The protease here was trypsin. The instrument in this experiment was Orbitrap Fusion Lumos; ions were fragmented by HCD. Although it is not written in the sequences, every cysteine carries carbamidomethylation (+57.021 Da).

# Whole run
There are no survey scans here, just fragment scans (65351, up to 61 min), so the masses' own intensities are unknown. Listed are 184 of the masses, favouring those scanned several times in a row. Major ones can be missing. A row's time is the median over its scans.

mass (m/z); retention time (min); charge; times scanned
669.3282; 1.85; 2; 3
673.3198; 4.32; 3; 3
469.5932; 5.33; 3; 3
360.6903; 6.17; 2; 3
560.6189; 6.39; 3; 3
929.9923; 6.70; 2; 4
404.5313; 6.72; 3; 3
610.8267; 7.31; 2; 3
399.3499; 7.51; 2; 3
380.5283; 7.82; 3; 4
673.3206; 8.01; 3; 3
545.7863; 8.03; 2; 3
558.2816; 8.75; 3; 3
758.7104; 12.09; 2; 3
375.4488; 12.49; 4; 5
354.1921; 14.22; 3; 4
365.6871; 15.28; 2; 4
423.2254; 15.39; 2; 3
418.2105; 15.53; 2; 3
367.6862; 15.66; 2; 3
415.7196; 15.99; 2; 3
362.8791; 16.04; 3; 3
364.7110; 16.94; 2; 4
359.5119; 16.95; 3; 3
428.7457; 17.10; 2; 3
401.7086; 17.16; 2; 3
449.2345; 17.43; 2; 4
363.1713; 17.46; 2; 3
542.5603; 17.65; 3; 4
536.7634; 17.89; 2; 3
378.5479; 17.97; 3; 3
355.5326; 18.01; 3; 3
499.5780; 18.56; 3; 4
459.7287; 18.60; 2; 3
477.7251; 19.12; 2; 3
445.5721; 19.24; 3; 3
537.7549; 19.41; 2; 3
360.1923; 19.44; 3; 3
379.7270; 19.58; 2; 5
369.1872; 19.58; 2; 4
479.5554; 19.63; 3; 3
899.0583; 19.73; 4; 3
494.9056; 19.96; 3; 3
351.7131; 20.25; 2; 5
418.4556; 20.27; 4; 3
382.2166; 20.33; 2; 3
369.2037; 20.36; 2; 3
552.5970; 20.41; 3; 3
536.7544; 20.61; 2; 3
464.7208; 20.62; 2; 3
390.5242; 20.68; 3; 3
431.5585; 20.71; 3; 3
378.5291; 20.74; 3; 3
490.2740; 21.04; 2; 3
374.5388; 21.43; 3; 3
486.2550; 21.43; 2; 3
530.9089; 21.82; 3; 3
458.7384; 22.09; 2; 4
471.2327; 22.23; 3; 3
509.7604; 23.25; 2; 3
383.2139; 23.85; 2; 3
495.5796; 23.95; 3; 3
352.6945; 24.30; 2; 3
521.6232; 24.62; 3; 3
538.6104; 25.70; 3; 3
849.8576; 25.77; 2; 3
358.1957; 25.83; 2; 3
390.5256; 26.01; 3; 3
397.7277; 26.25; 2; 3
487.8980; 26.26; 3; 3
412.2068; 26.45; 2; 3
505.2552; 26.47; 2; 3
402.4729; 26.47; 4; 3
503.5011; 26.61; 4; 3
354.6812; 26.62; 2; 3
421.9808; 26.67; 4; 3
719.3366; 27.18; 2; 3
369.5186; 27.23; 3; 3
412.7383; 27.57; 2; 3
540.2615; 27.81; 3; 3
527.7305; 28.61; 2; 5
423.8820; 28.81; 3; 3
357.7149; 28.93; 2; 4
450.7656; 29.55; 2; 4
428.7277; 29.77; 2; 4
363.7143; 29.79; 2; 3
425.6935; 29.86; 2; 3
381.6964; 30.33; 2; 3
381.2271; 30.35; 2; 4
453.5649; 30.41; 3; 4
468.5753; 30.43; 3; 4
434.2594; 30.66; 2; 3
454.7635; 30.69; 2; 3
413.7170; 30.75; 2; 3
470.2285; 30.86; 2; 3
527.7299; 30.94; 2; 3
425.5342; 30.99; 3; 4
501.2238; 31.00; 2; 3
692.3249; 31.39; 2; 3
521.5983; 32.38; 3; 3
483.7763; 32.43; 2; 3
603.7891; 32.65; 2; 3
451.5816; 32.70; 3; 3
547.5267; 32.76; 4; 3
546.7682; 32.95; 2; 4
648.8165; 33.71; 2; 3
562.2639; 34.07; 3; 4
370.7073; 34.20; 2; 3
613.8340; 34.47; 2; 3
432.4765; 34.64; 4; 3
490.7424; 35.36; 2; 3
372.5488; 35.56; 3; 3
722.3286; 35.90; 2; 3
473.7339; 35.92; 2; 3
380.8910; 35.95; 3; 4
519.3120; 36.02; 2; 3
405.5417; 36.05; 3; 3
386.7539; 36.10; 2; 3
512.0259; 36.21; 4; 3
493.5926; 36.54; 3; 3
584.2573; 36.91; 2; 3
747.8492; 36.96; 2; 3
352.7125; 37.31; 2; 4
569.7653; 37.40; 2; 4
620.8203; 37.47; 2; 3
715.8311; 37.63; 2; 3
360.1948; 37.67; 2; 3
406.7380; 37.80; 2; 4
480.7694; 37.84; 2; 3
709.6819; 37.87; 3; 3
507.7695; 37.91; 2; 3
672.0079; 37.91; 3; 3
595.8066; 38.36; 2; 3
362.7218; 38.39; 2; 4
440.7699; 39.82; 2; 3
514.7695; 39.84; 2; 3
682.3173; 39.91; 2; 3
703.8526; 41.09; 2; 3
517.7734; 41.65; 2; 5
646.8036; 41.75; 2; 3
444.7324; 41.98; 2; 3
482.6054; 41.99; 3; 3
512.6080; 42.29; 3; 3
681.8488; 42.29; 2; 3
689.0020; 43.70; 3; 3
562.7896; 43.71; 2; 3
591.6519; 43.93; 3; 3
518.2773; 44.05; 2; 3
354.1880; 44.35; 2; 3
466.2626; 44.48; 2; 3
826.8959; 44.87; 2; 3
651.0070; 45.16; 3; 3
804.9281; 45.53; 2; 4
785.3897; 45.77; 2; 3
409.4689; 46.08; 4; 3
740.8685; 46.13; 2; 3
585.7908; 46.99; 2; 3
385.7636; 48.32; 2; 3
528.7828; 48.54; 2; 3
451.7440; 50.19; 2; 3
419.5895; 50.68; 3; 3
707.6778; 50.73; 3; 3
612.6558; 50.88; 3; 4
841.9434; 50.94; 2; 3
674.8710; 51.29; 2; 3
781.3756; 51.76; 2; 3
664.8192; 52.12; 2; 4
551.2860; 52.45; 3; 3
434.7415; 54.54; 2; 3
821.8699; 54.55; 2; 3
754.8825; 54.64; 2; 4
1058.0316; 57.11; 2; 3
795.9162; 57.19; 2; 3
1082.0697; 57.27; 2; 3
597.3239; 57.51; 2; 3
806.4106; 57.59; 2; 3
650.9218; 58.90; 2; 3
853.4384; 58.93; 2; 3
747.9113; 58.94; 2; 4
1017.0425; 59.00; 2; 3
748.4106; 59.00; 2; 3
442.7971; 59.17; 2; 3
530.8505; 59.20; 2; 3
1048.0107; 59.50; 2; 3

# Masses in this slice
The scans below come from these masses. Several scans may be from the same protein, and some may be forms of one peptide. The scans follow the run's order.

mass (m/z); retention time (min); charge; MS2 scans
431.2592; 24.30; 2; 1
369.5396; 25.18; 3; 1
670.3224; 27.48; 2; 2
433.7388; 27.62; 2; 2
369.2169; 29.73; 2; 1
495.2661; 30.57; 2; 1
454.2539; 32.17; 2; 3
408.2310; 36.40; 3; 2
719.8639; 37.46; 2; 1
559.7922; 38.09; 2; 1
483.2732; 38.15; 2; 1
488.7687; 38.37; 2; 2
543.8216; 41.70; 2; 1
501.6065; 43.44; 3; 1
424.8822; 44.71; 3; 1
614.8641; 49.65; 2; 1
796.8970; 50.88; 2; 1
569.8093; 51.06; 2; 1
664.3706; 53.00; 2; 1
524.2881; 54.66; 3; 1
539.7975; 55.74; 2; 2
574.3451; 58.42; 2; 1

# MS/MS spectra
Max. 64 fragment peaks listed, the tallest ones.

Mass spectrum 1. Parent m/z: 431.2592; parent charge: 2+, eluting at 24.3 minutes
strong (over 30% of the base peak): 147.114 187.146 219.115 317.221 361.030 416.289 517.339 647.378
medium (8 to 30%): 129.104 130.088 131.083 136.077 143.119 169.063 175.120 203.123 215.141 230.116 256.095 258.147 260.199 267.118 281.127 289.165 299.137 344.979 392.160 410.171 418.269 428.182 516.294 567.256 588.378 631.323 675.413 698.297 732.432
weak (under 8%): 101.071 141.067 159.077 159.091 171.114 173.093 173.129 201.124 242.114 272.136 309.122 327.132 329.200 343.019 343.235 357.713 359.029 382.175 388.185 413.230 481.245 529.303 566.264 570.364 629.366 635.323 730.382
Assignments: immonium Q (101.071), y1-H2O (129.104), y1-NH3 (130.088), y1 (147.114), a2 (187.146), y4-NH3^2 (201.124), b2 (215.141), y2 (260.199), y3 (317.221), internal TQTG (388.185), y4 (418.269), y5-NH3 (529.303), y6-H2O (629.366), y6 (647.378)
Putative IDs:
#1 TITQTGIK: firm, 98%

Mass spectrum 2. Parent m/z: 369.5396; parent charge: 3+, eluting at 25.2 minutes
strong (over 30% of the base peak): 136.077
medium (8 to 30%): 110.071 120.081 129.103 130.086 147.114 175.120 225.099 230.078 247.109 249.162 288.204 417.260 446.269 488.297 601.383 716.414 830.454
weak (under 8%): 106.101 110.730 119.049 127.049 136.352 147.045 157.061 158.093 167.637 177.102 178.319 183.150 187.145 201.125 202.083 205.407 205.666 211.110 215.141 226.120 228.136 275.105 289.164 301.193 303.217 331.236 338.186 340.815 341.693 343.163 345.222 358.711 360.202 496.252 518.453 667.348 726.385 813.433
Assignments: y1-H2O (129.103), y1-NH3 (130.086), immonium Y (136.077), y1 (147.114), internal ND-CO (202.083), internal IN (228.136), internal ND (230.078), a2 (249.162), y5^2 (301.193), y2 (303.217), internal IND (343.163), y6^2 (358.711), y3 (417.260), y4 (488.297), y5 (601.383), y6 (716.414), y7-NH3 (813.433), y7 (830.454)
Putative IDs:
#1 YINDLANRK: firm, 99%

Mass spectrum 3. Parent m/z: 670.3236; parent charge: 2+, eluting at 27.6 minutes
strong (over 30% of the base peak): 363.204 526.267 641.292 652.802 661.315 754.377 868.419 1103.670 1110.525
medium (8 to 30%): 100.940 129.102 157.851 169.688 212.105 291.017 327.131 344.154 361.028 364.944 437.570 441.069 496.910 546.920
Assignments: b2-H2O (212.105), b3-NH3 (327.131), b3 (344.154), y3 (363.204), y4 (526.267), y5 (641.292), precursor-H2O^2 (661.315), y6 (754.377), y7 (868.419), y9 (1110.525)
Putative IDs:
#1 QTNQNLDYSTR: firm, 99%

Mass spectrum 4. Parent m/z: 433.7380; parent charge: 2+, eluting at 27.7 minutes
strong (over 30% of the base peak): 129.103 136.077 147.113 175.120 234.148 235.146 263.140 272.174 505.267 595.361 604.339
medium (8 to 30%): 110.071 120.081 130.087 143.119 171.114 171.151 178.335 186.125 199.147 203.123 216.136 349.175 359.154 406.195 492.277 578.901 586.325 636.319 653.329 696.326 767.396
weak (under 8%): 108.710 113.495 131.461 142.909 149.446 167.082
Assignments: y1-H2O (129.103), y1-NH3 (130.087), immonium Y (136.077), y1 (147.113), internal VV-CO (171.151), internal VV (199.147), y2-H2O (216.136), y2 (234.148), a2 (235.146), b2 (263.140), y3 (349.175), y4 (406.195), y5 (505.267), y6-H2O (586.325), y6 (604.339), y7 (767.396)
Putative IDs:
#1 VYVVGDSK: firm, 99%

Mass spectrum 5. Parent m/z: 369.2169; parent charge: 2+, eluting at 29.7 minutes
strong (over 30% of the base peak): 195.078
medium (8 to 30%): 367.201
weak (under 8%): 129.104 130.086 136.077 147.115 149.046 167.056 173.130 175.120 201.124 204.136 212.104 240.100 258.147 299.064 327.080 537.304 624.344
Assignments: y1-H2O (129.104), y1-NH3 (130.086), immonium Y (136.077), y1 (147.115), a2 (173.130), b2 (201.124), y2 (204.136), b3 (258.147), y3 (367.201), y5 (537.304), y6 (624.344)
Putative IDs:
#1 ISGIYGK: firm, 99%

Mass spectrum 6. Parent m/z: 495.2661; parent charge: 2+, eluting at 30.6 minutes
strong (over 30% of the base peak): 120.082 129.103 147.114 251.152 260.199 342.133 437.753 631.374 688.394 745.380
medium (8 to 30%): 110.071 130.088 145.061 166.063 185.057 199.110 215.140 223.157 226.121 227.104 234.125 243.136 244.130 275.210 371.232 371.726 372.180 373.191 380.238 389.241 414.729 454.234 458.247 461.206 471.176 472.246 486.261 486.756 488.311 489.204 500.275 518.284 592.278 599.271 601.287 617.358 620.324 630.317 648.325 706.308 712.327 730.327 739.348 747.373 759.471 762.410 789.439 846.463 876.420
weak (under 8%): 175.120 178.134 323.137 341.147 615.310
Assignments: y1-H2O (129.103), y1-NH3 (130.088), y1 (147.114), y2 (260.199), b3-H2O (341.147), b3-NH3 (342.133), y3-H2O (371.232), y6-NH3^2 (371.726), internal IEE (372.180), y6^2 (380.238), y3 (389.241), y7^2 (437.753), b4-H2O (454.234), b4 (472.246), precursor-H2O^2 (486.261), precursor-NH3^2 (486.756), y4-H2O (500.275), y4 (518.284), b5 (601.287), y5 (631.374), b6-H2O (712.327), b6 (730.327), y6 (759.471)
Putative IDs:
#1 DDKIEELK: firm, 99%
Probable second peptide in the scan: LHPEDFPEEDKK/3 at m/z 495.25, with b2 (251.152), y2 (275.210), b5 (592.278), y5 (648.325), b6 (739.348), y6 (745.380)

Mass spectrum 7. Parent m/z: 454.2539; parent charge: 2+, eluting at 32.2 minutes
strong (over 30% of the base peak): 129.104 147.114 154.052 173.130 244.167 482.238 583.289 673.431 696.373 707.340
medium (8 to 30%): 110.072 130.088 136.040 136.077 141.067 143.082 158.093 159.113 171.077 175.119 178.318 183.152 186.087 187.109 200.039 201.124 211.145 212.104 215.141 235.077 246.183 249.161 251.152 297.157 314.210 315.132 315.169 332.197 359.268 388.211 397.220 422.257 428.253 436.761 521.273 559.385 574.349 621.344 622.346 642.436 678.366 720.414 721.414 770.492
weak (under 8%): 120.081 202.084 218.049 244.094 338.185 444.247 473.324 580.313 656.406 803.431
Assignments: y1-H2O (129.104), y1-NH3 (130.088), y1 (147.114), b2-CH4SO (171.077), b2 (235.077), y2 (246.183), y3 (359.268), precursor-CH4SO^2 (422.257), y5 (559.385), y6-NH3 (656.406), y6 (673.431), y7-NH3 (803.431)
Putative IDs:
#1 SM(+15.99)NSILVK: firm, 99%

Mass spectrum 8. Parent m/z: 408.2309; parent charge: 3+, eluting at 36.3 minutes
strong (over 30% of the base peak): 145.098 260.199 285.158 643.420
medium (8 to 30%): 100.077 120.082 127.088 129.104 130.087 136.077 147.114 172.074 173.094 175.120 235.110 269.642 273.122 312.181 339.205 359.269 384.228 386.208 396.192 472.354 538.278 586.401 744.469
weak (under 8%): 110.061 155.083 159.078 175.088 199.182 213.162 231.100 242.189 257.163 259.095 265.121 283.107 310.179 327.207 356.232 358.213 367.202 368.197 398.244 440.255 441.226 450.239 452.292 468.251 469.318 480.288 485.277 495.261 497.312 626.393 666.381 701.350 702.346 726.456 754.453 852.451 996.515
Assignments: y1-H2O (129.104), y1-NH3 (130.087), immonium Y (136.077), y1 (147.114), a2 (199.182), y2 (310.179), y5 (666.381), y7 (852.451), y9 (996.515)
Putative IDs:
#1 IIGSGEN(+0.98)KLYK: fair, 70%

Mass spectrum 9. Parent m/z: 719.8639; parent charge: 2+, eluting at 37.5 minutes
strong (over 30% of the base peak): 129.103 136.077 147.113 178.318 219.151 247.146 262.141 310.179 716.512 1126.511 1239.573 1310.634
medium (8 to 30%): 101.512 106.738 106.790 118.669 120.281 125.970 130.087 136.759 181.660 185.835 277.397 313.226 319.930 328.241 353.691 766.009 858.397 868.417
Assignments: y1-H2O (129.103), y1-NH3 (130.087), immonium Y (136.077), y1 (147.113), y2 (262.141), b3 (313.226), y7 (868.417), y9 (1126.511), y10 (1239.573), y11 (1310.634)
Putative IDs:
#1 KALEETNYDLDK: firm, 99%

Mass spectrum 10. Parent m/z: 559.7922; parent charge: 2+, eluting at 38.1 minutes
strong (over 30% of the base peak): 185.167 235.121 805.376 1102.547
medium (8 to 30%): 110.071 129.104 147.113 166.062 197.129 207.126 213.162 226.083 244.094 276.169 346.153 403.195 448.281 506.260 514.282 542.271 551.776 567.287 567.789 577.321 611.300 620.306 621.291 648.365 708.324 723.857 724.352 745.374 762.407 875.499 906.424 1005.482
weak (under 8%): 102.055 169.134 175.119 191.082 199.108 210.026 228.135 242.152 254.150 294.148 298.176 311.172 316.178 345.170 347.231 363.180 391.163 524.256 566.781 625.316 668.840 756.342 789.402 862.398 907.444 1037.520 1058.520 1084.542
Assignments: a1 (102.055), y1-H2O (129.104), y1 (147.113), b2-H2O (226.083), b2 (244.094), y3 (347.231), y4 (448.281), b5-H2O (524.256), b5 (542.271), y5 (577.321), y6 (648.365), y7-NH3 (745.374), y7 (762.407), y8 (875.499)
Putative IDs:
#1 ENLNAETSLK: firm, 99%
Probable second peptide in the scan: VLQPHPVTPSDTETR/3 at m/z 559.63, with y1 (175.119), b2 (213.162), y2 (276.169), y4 (506.260), y5 (621.291), y6 (708.324), y7 (805.376), y8 (906.424), y10 (1102.547)

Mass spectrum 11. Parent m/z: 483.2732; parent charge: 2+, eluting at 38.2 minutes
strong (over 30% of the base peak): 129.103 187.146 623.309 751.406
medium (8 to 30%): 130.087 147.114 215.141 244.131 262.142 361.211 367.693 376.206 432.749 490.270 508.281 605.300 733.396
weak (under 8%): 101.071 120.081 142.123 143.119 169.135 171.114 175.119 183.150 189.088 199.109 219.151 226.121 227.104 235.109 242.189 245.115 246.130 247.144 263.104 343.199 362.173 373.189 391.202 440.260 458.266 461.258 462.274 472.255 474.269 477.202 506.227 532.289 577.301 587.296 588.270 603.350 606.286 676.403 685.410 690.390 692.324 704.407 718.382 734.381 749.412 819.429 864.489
Assignments: immonium F (120.081), y1-H2O (129.103), y1-NH3 (130.087), y1 (147.114), a2 (187.146), b2 (215.141), internal FV-CO (219.151), internal DF-CO (235.109), internal LK (242.189), y2-H2O (244.131), y2-NH3 (245.115), y4-NH3^2 (246.130), internal FV (247.144), y2 (262.142), internal DF (263.104), y3-H2O (343.199), y3 (361.211), internal DFV (362.173), y6-NH3^2 (367.693), y6^2 (376.206), internal KDF (391.202), y7^2 (432.749), b4 (458.266), precursor-H2O^2 (474.269), internal DFVD (477.202), y4-H2O (490.270), y4 (508.281), y5-H2O (605.300), y5-NH3 (606.286), y5 (623.309), b6 (704.407), y6-H2O (733.396), y6-NH3 (734.381), y6 (751.406), b7 (819.429), y7 (864.489)
Putative IDs:
#1 TLKDFVDK: firm, 99%

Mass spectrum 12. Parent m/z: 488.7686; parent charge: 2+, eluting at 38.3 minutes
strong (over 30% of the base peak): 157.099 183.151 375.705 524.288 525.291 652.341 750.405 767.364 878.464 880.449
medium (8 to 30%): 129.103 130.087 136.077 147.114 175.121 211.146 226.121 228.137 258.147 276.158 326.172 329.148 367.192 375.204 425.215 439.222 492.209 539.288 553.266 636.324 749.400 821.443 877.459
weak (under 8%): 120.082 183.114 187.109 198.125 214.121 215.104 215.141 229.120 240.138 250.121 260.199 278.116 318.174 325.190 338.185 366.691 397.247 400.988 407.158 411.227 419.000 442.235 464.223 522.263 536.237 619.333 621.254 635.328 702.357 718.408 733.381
Assignments: a2 (129.103), immonium Y (136.077), b2 (157.099), y1 (175.121), internal GAP (226.121), b3 (228.137), b4 (325.190), y2 (338.185), y6-NH3^2 (366.691), y6^2 (375.204), y3 (425.215), y4 (524.288), y5 (652.341), y6 (749.400), y8 (877.459)
Putative IDs:
#1 VGAPQVSYR: firm, 99%

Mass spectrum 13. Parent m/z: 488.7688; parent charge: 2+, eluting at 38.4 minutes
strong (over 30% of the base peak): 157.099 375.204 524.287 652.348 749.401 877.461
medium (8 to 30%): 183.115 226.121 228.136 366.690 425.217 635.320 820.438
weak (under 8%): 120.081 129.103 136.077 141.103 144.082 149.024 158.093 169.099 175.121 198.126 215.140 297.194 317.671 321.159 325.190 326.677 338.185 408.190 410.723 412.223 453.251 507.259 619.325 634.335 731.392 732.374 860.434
The same precursor as scan 12 and at about the same time. Recurring here: that scan's y1, y2, y3, y4, y5, y6, y6^2 and y8.
Assignments: a2 (129.103), immonium Y (136.077), internal AP-CO (141.103), b2 (157.099), y1-NH3 (158.093), internal AP (169.099), y1 (175.121), internal PQ-CO (198.126), internal PQ (226.121), b3 (228.136), a4 (297.194), y5-H2O^2 (317.671), y2-NH3 (321.159), b4 (325.190), y5^2 (326.677), y2 (338.185), y6-NH3^2 (366.690), y6^2 (375.204), y3-NH3 (408.190), y7^2 (410.723), internal PQVS (412.223), y3 (425.217), b5 (453.251), y4-NH3 (507.259), y4 (524.287), y5-H2O (634.335), y5-NH3 (635.320), y5 (652.348), y6-H2O (731.392), y6-NH3 (732.374), y6 (749.401), y7 (820.438), y8-NH3 (860.434), y8 (877.461)
Putative IDs:
#1 VGAPQVSYR: firm, 99%

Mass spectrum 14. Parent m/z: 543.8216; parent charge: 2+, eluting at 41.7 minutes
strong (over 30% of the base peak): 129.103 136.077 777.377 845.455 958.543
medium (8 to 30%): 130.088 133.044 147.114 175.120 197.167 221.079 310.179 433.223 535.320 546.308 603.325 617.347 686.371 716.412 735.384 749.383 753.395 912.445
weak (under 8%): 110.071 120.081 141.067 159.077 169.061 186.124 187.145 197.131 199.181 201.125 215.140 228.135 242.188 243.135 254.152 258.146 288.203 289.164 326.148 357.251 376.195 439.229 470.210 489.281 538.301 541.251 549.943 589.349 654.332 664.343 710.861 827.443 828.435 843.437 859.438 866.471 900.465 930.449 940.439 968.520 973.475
Assignments: y1 (175.120), b2 (242.188), y2 (289.164), y3 (376.195), y4 (489.281), y5 (603.325), y6 (716.412), y7-H2O (827.443), y7-NH3 (828.435), y7 (845.455), y8 (958.543)
Putative IDs:
#1 KIEINLSNR: firm, 99%
Probable second peptide in the scan: RFEIACYK/2 at m/z 543.78, with y1 (147.114), y2 (310.179), b3 (433.223), y3 (470.210), y4 (541.251), b4 (546.308), b5 (617.347), y5 (654.332), b6 (777.377), y7 (930.449), b7 (940.439)

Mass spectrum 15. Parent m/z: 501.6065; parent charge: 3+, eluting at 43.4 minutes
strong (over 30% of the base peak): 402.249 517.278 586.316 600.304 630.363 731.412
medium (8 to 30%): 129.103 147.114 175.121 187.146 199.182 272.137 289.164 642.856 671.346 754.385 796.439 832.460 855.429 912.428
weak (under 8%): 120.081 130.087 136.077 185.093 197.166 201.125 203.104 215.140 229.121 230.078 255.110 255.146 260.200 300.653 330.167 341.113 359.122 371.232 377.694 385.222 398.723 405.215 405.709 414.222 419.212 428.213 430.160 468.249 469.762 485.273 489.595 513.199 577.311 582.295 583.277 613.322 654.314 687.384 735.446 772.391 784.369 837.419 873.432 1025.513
Assignments: y1 (175.121), internal TT-H2O (185.093), internal TL-CO (187.146), internal LD-CO (201.125), internal TT (203.104), internal TL (215.140), internal LD (229.121), internal ND (230.078), y2-NH3 (272.137), y2 (289.164), b5^2 (300.653), internal TLD (330.167), internal END-H2O (341.113), internal END (359.122), b3 (371.232), b7-H2O^2 (377.694), y3-NH3 (385.222), y3 (402.249), b8-H2O^2 (428.213), internal ENDA (430.160), b4-NH3 (468.249), b4 (485.273), y4 (517.278), b5-H2O (582.295), b5-NH3 (583.277), b5 (600.304), y5 (630.363), b6-NH3 (654.314), b6 (671.346), y6 (731.412), b7-H2O (754.385), b7 (772.391), y7 (832.460), b8-H2O (855.429), b8 (873.432)
Putative IDs:
#1 KIENDATTLDLNR: good, 90%

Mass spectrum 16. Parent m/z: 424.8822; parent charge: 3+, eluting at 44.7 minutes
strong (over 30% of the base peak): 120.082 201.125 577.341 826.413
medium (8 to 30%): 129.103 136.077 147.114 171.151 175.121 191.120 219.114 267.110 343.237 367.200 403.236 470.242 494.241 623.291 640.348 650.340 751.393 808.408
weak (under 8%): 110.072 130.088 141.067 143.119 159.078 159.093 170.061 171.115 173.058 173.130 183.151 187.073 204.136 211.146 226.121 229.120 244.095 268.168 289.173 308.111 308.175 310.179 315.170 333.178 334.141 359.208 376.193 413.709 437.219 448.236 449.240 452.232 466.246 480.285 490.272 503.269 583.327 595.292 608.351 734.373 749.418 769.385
Assignments: immonium H (110.072), immonium F (120.082), y1-H2O (129.103), y1-NH3 (130.088), internal IG-CO (143.119), y1 (147.114), internal AD-CO (159.078), internal IG (171.115), internal AD (187.073), a2 (191.120), internal DI-CO (201.125), y2 (204.136), b2 (219.114), internal DI (229.120), internal GEG (244.095), internal HE (267.110), internal GLH (308.175), y3-H2O (315.170), y3 (333.178), b3 (334.141), y7-H2O^2 (376.193), y8^2 (413.709), internal EGLH (437.219), y4-H2O (452.232), y4 (470.242), y5 (583.327), y6 (640.348), y7-H2O (751.393), y7 (769.385), y8-H2O (808.408), y8 (826.413)
Putative IDs:
#1 FADIGEGLHEGK: firm, 99%

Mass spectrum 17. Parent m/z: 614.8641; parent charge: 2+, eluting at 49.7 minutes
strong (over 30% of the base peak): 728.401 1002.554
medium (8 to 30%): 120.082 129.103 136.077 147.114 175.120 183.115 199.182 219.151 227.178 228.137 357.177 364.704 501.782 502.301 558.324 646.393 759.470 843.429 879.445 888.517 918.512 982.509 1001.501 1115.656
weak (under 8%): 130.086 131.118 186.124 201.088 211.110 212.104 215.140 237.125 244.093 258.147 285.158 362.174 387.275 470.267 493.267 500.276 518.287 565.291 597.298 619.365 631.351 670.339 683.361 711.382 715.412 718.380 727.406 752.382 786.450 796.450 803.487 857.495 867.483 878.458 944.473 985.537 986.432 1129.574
Assignments: y1-H2O (129.103), y1-NH3 (130.086), y1 (147.114), a2 (199.182), b2 (227.178), y2-H2O (258.147), b4 (470.267), y8-NH3^2 (493.267), y4-H2O (500.276), y8^2 (501.782), y4 (518.287), y9^2 (558.324), y6 (759.470), y7 (888.517), y8-NH3 (985.537), y8 (1002.554)
Putative IDs:
#1 ILNELKEIEK: firm, 99%

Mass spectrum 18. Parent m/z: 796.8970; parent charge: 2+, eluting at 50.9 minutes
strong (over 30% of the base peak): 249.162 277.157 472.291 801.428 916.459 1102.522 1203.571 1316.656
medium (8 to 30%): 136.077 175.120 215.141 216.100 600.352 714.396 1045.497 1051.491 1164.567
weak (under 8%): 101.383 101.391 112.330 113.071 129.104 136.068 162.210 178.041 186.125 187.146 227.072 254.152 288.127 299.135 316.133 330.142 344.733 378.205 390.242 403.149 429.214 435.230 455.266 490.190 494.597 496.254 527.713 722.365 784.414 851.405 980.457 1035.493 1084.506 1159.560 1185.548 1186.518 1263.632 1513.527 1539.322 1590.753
Assignments: y1 (175.120), b2 (216.100), b3 (330.142), b4 (429.214), y6 (722.365), y7 (851.405), y8 (980.457), y9 (1051.491), y10 (1164.567), y11 (1263.632)
Putative IDs:
#1 NTNVIAEENFTNAR: firm, 98%

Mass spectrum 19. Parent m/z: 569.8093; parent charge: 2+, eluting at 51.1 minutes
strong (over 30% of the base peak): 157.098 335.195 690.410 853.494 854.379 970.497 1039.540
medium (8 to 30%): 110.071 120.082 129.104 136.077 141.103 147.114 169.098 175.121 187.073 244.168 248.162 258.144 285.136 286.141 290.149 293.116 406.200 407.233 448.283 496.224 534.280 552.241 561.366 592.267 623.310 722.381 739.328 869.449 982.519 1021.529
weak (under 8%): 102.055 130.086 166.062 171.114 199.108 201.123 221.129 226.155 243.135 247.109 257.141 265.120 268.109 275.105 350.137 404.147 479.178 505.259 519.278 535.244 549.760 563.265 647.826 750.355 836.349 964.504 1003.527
Assignments: immonium E (102.055), a2 (129.104), y1-NH3 (130.086), immonium Y (136.077), y1 (147.114), b2 (157.098), internal GE (187.073), internal IS (201.123), internal Q(+0.98)L (243.135), y2 (248.162), a3 (258.144), internal EY-CO (265.120), internal EY-H2O (275.105), b3 (286.141), internal EY (293.116), y3 (335.195), internal GEY (350.137), internal YQ(+0.98)L (406.200), y4 (448.283), internal GEYQ(+0.98) (479.178), internal EYQ(+0.98)L (535.244), y5 (561.366), y6 (690.410), y8-H2O (964.504), y8 (982.519), y9-H2O (1021.529), y9 (1039.540)
Putative IDs:
#1 VGEYQ(+0.98)LISTK: firm, 99%

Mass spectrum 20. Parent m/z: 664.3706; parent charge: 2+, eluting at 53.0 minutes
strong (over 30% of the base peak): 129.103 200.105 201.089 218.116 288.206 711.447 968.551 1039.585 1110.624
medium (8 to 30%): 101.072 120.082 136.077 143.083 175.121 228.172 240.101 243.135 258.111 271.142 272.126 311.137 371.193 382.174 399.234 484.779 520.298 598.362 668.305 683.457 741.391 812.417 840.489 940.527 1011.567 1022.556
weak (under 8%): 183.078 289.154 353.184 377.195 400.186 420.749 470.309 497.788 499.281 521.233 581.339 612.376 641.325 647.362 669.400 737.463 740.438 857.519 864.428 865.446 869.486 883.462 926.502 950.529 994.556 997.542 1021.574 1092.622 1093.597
Assignments: immonium Q (101.072), internal AA (143.083), y2-H2O (200.105), y2-NH3 (201.089), y2 (218.116), b2 (228.172), internal EQ-H2O (240.101), internal LE (243.135), internal EQ (258.111), y3-H2O (271.142), y3-NH3 (272.126), y3 (289.154), internal LEQ-H2O (353.184), internal LEQ (371.193), internal EQAA (400.186), b7^2 (420.749), b8^2 (484.779), b9^2 (520.298), b5-NH3 (581.339), b5 (598.362), b6 (711.447), b7 (840.489), b8 (968.551), b9-H2O (1021.574), b9-NH3 (1022.556), b9 (1039.585), b10-H2O (1092.622), b10-NH3 (1093.597), b10 (1110.624)
Putative IDs:
#1 VKLEQIEQAAQA: firm, 99%

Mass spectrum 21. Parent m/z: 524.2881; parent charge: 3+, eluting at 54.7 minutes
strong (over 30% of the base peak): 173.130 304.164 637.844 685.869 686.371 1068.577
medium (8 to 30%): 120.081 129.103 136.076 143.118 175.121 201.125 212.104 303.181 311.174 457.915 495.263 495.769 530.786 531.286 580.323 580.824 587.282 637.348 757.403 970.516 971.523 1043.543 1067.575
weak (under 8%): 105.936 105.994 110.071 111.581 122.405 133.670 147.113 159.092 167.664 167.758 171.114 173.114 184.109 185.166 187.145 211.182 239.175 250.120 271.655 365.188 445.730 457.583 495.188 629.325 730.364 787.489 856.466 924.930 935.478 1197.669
Assignments: immonium F (120.081), a2 (173.130), y1 (175.121), b2 (201.125), y2 (304.164), internal PNV (311.174), y7^2 (445.730), y12^3 (457.583), y8^2 (495.263), y9^2 (530.786), y10^2 (580.323), y5 (587.282), y11^2 (637.348), y12^2 (685.869), y8-H2O (971.523), y9-NH3 (1043.543)
Putative IDs:
#1 SIPNVAVFRPADQ(+0.98)R: firm, 99%

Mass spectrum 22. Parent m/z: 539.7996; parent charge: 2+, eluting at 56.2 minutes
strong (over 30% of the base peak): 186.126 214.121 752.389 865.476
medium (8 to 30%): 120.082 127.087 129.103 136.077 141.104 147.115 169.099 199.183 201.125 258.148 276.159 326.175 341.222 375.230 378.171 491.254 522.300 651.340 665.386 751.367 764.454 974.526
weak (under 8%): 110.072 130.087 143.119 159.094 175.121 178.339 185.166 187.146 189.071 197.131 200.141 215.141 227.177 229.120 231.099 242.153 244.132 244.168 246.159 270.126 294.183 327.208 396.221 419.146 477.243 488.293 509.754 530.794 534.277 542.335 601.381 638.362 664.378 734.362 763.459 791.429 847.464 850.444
Assignments: immonium F (120.082), y1-H2O (129.103), y1-NH3 (130.087), y1 (147.115), a2 (186.126), internal IT-CO (187.146), internal IT-H2O (197.131), internal VE-CO (201.125), b2 (214.121), internal IT (215.141), internal VE (229.120), internal TE (231.099), y2-H2O (258.148), y2 (276.159), y5^2 (326.175), b3 (327.208), y3 (375.230), internal TEF (378.171), internal TEFV (477.243), internal ITEF (491.254), y4 (522.300), precursor-H2O^2 (530.794), y5 (651.340), y6 (752.389), y7-H2O (847.464), y7 (865.476)
Putative IDs:
#1 NVITEFVEK: firm, 99%

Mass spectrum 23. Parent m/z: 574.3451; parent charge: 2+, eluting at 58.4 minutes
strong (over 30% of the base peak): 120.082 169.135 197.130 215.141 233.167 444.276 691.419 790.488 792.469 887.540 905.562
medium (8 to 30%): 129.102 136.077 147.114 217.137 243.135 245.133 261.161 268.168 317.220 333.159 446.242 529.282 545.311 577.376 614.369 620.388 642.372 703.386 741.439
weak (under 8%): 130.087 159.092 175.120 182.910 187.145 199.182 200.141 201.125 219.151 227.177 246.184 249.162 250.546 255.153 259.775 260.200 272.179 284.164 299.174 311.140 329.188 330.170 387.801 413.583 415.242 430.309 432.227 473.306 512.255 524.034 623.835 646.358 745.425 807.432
Assignments: immonium F (120.082), y1-H2O (129.102), y1-NH3 (130.087), y1 (147.114), internal IL-CO (199.182), a2 (215.141), internal IL (227.177), internal FL-CO (233.167), b2 (243.135), y2 (260.200), internal FL (261.161), y3 (317.220), internal LTN (329.188), y4 (430.309), internal NFLG (432.227), y8-H2O^2 (444.276), y5 (577.376), y6 (691.419), y7 (792.469), y8-H2O (887.540), y8 (905.562)
Putative IDs:
#1 EILTNFLGIK: firm, 99%

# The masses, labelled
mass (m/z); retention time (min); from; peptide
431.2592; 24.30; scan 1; TITQTGIK
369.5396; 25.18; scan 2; YINDLANRK
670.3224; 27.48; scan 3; QTNQNLDYSTR
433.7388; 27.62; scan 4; VYVVGDSK
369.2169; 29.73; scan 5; ISGIYGK
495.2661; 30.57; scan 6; DDKIEELK
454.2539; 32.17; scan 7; SM(+15.99)NSILVK
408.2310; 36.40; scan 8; IIGSGEN(+0.98)KLYK (uncertain)
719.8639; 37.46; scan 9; KALEETNYDLDK
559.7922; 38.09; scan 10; ENLNAETSLK
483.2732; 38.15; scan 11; TLKDFVDK
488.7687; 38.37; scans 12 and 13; VGAPQVSYR
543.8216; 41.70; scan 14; KIEINLSNR
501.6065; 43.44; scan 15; KIENDATTLDLNR
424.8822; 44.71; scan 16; FADIGEGLHEGK
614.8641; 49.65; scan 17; ILNELKEIEK
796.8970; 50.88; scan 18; NTNVIAEENFTNAR
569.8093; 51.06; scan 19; VGEYQ(+0.98)LISTK
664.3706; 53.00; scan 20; VKLEQIEQAAQA
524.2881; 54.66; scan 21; SIPNVAVFRPADQ(+0.98)R
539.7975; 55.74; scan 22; NVITEFVEK
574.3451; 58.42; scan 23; EILTNFLGIK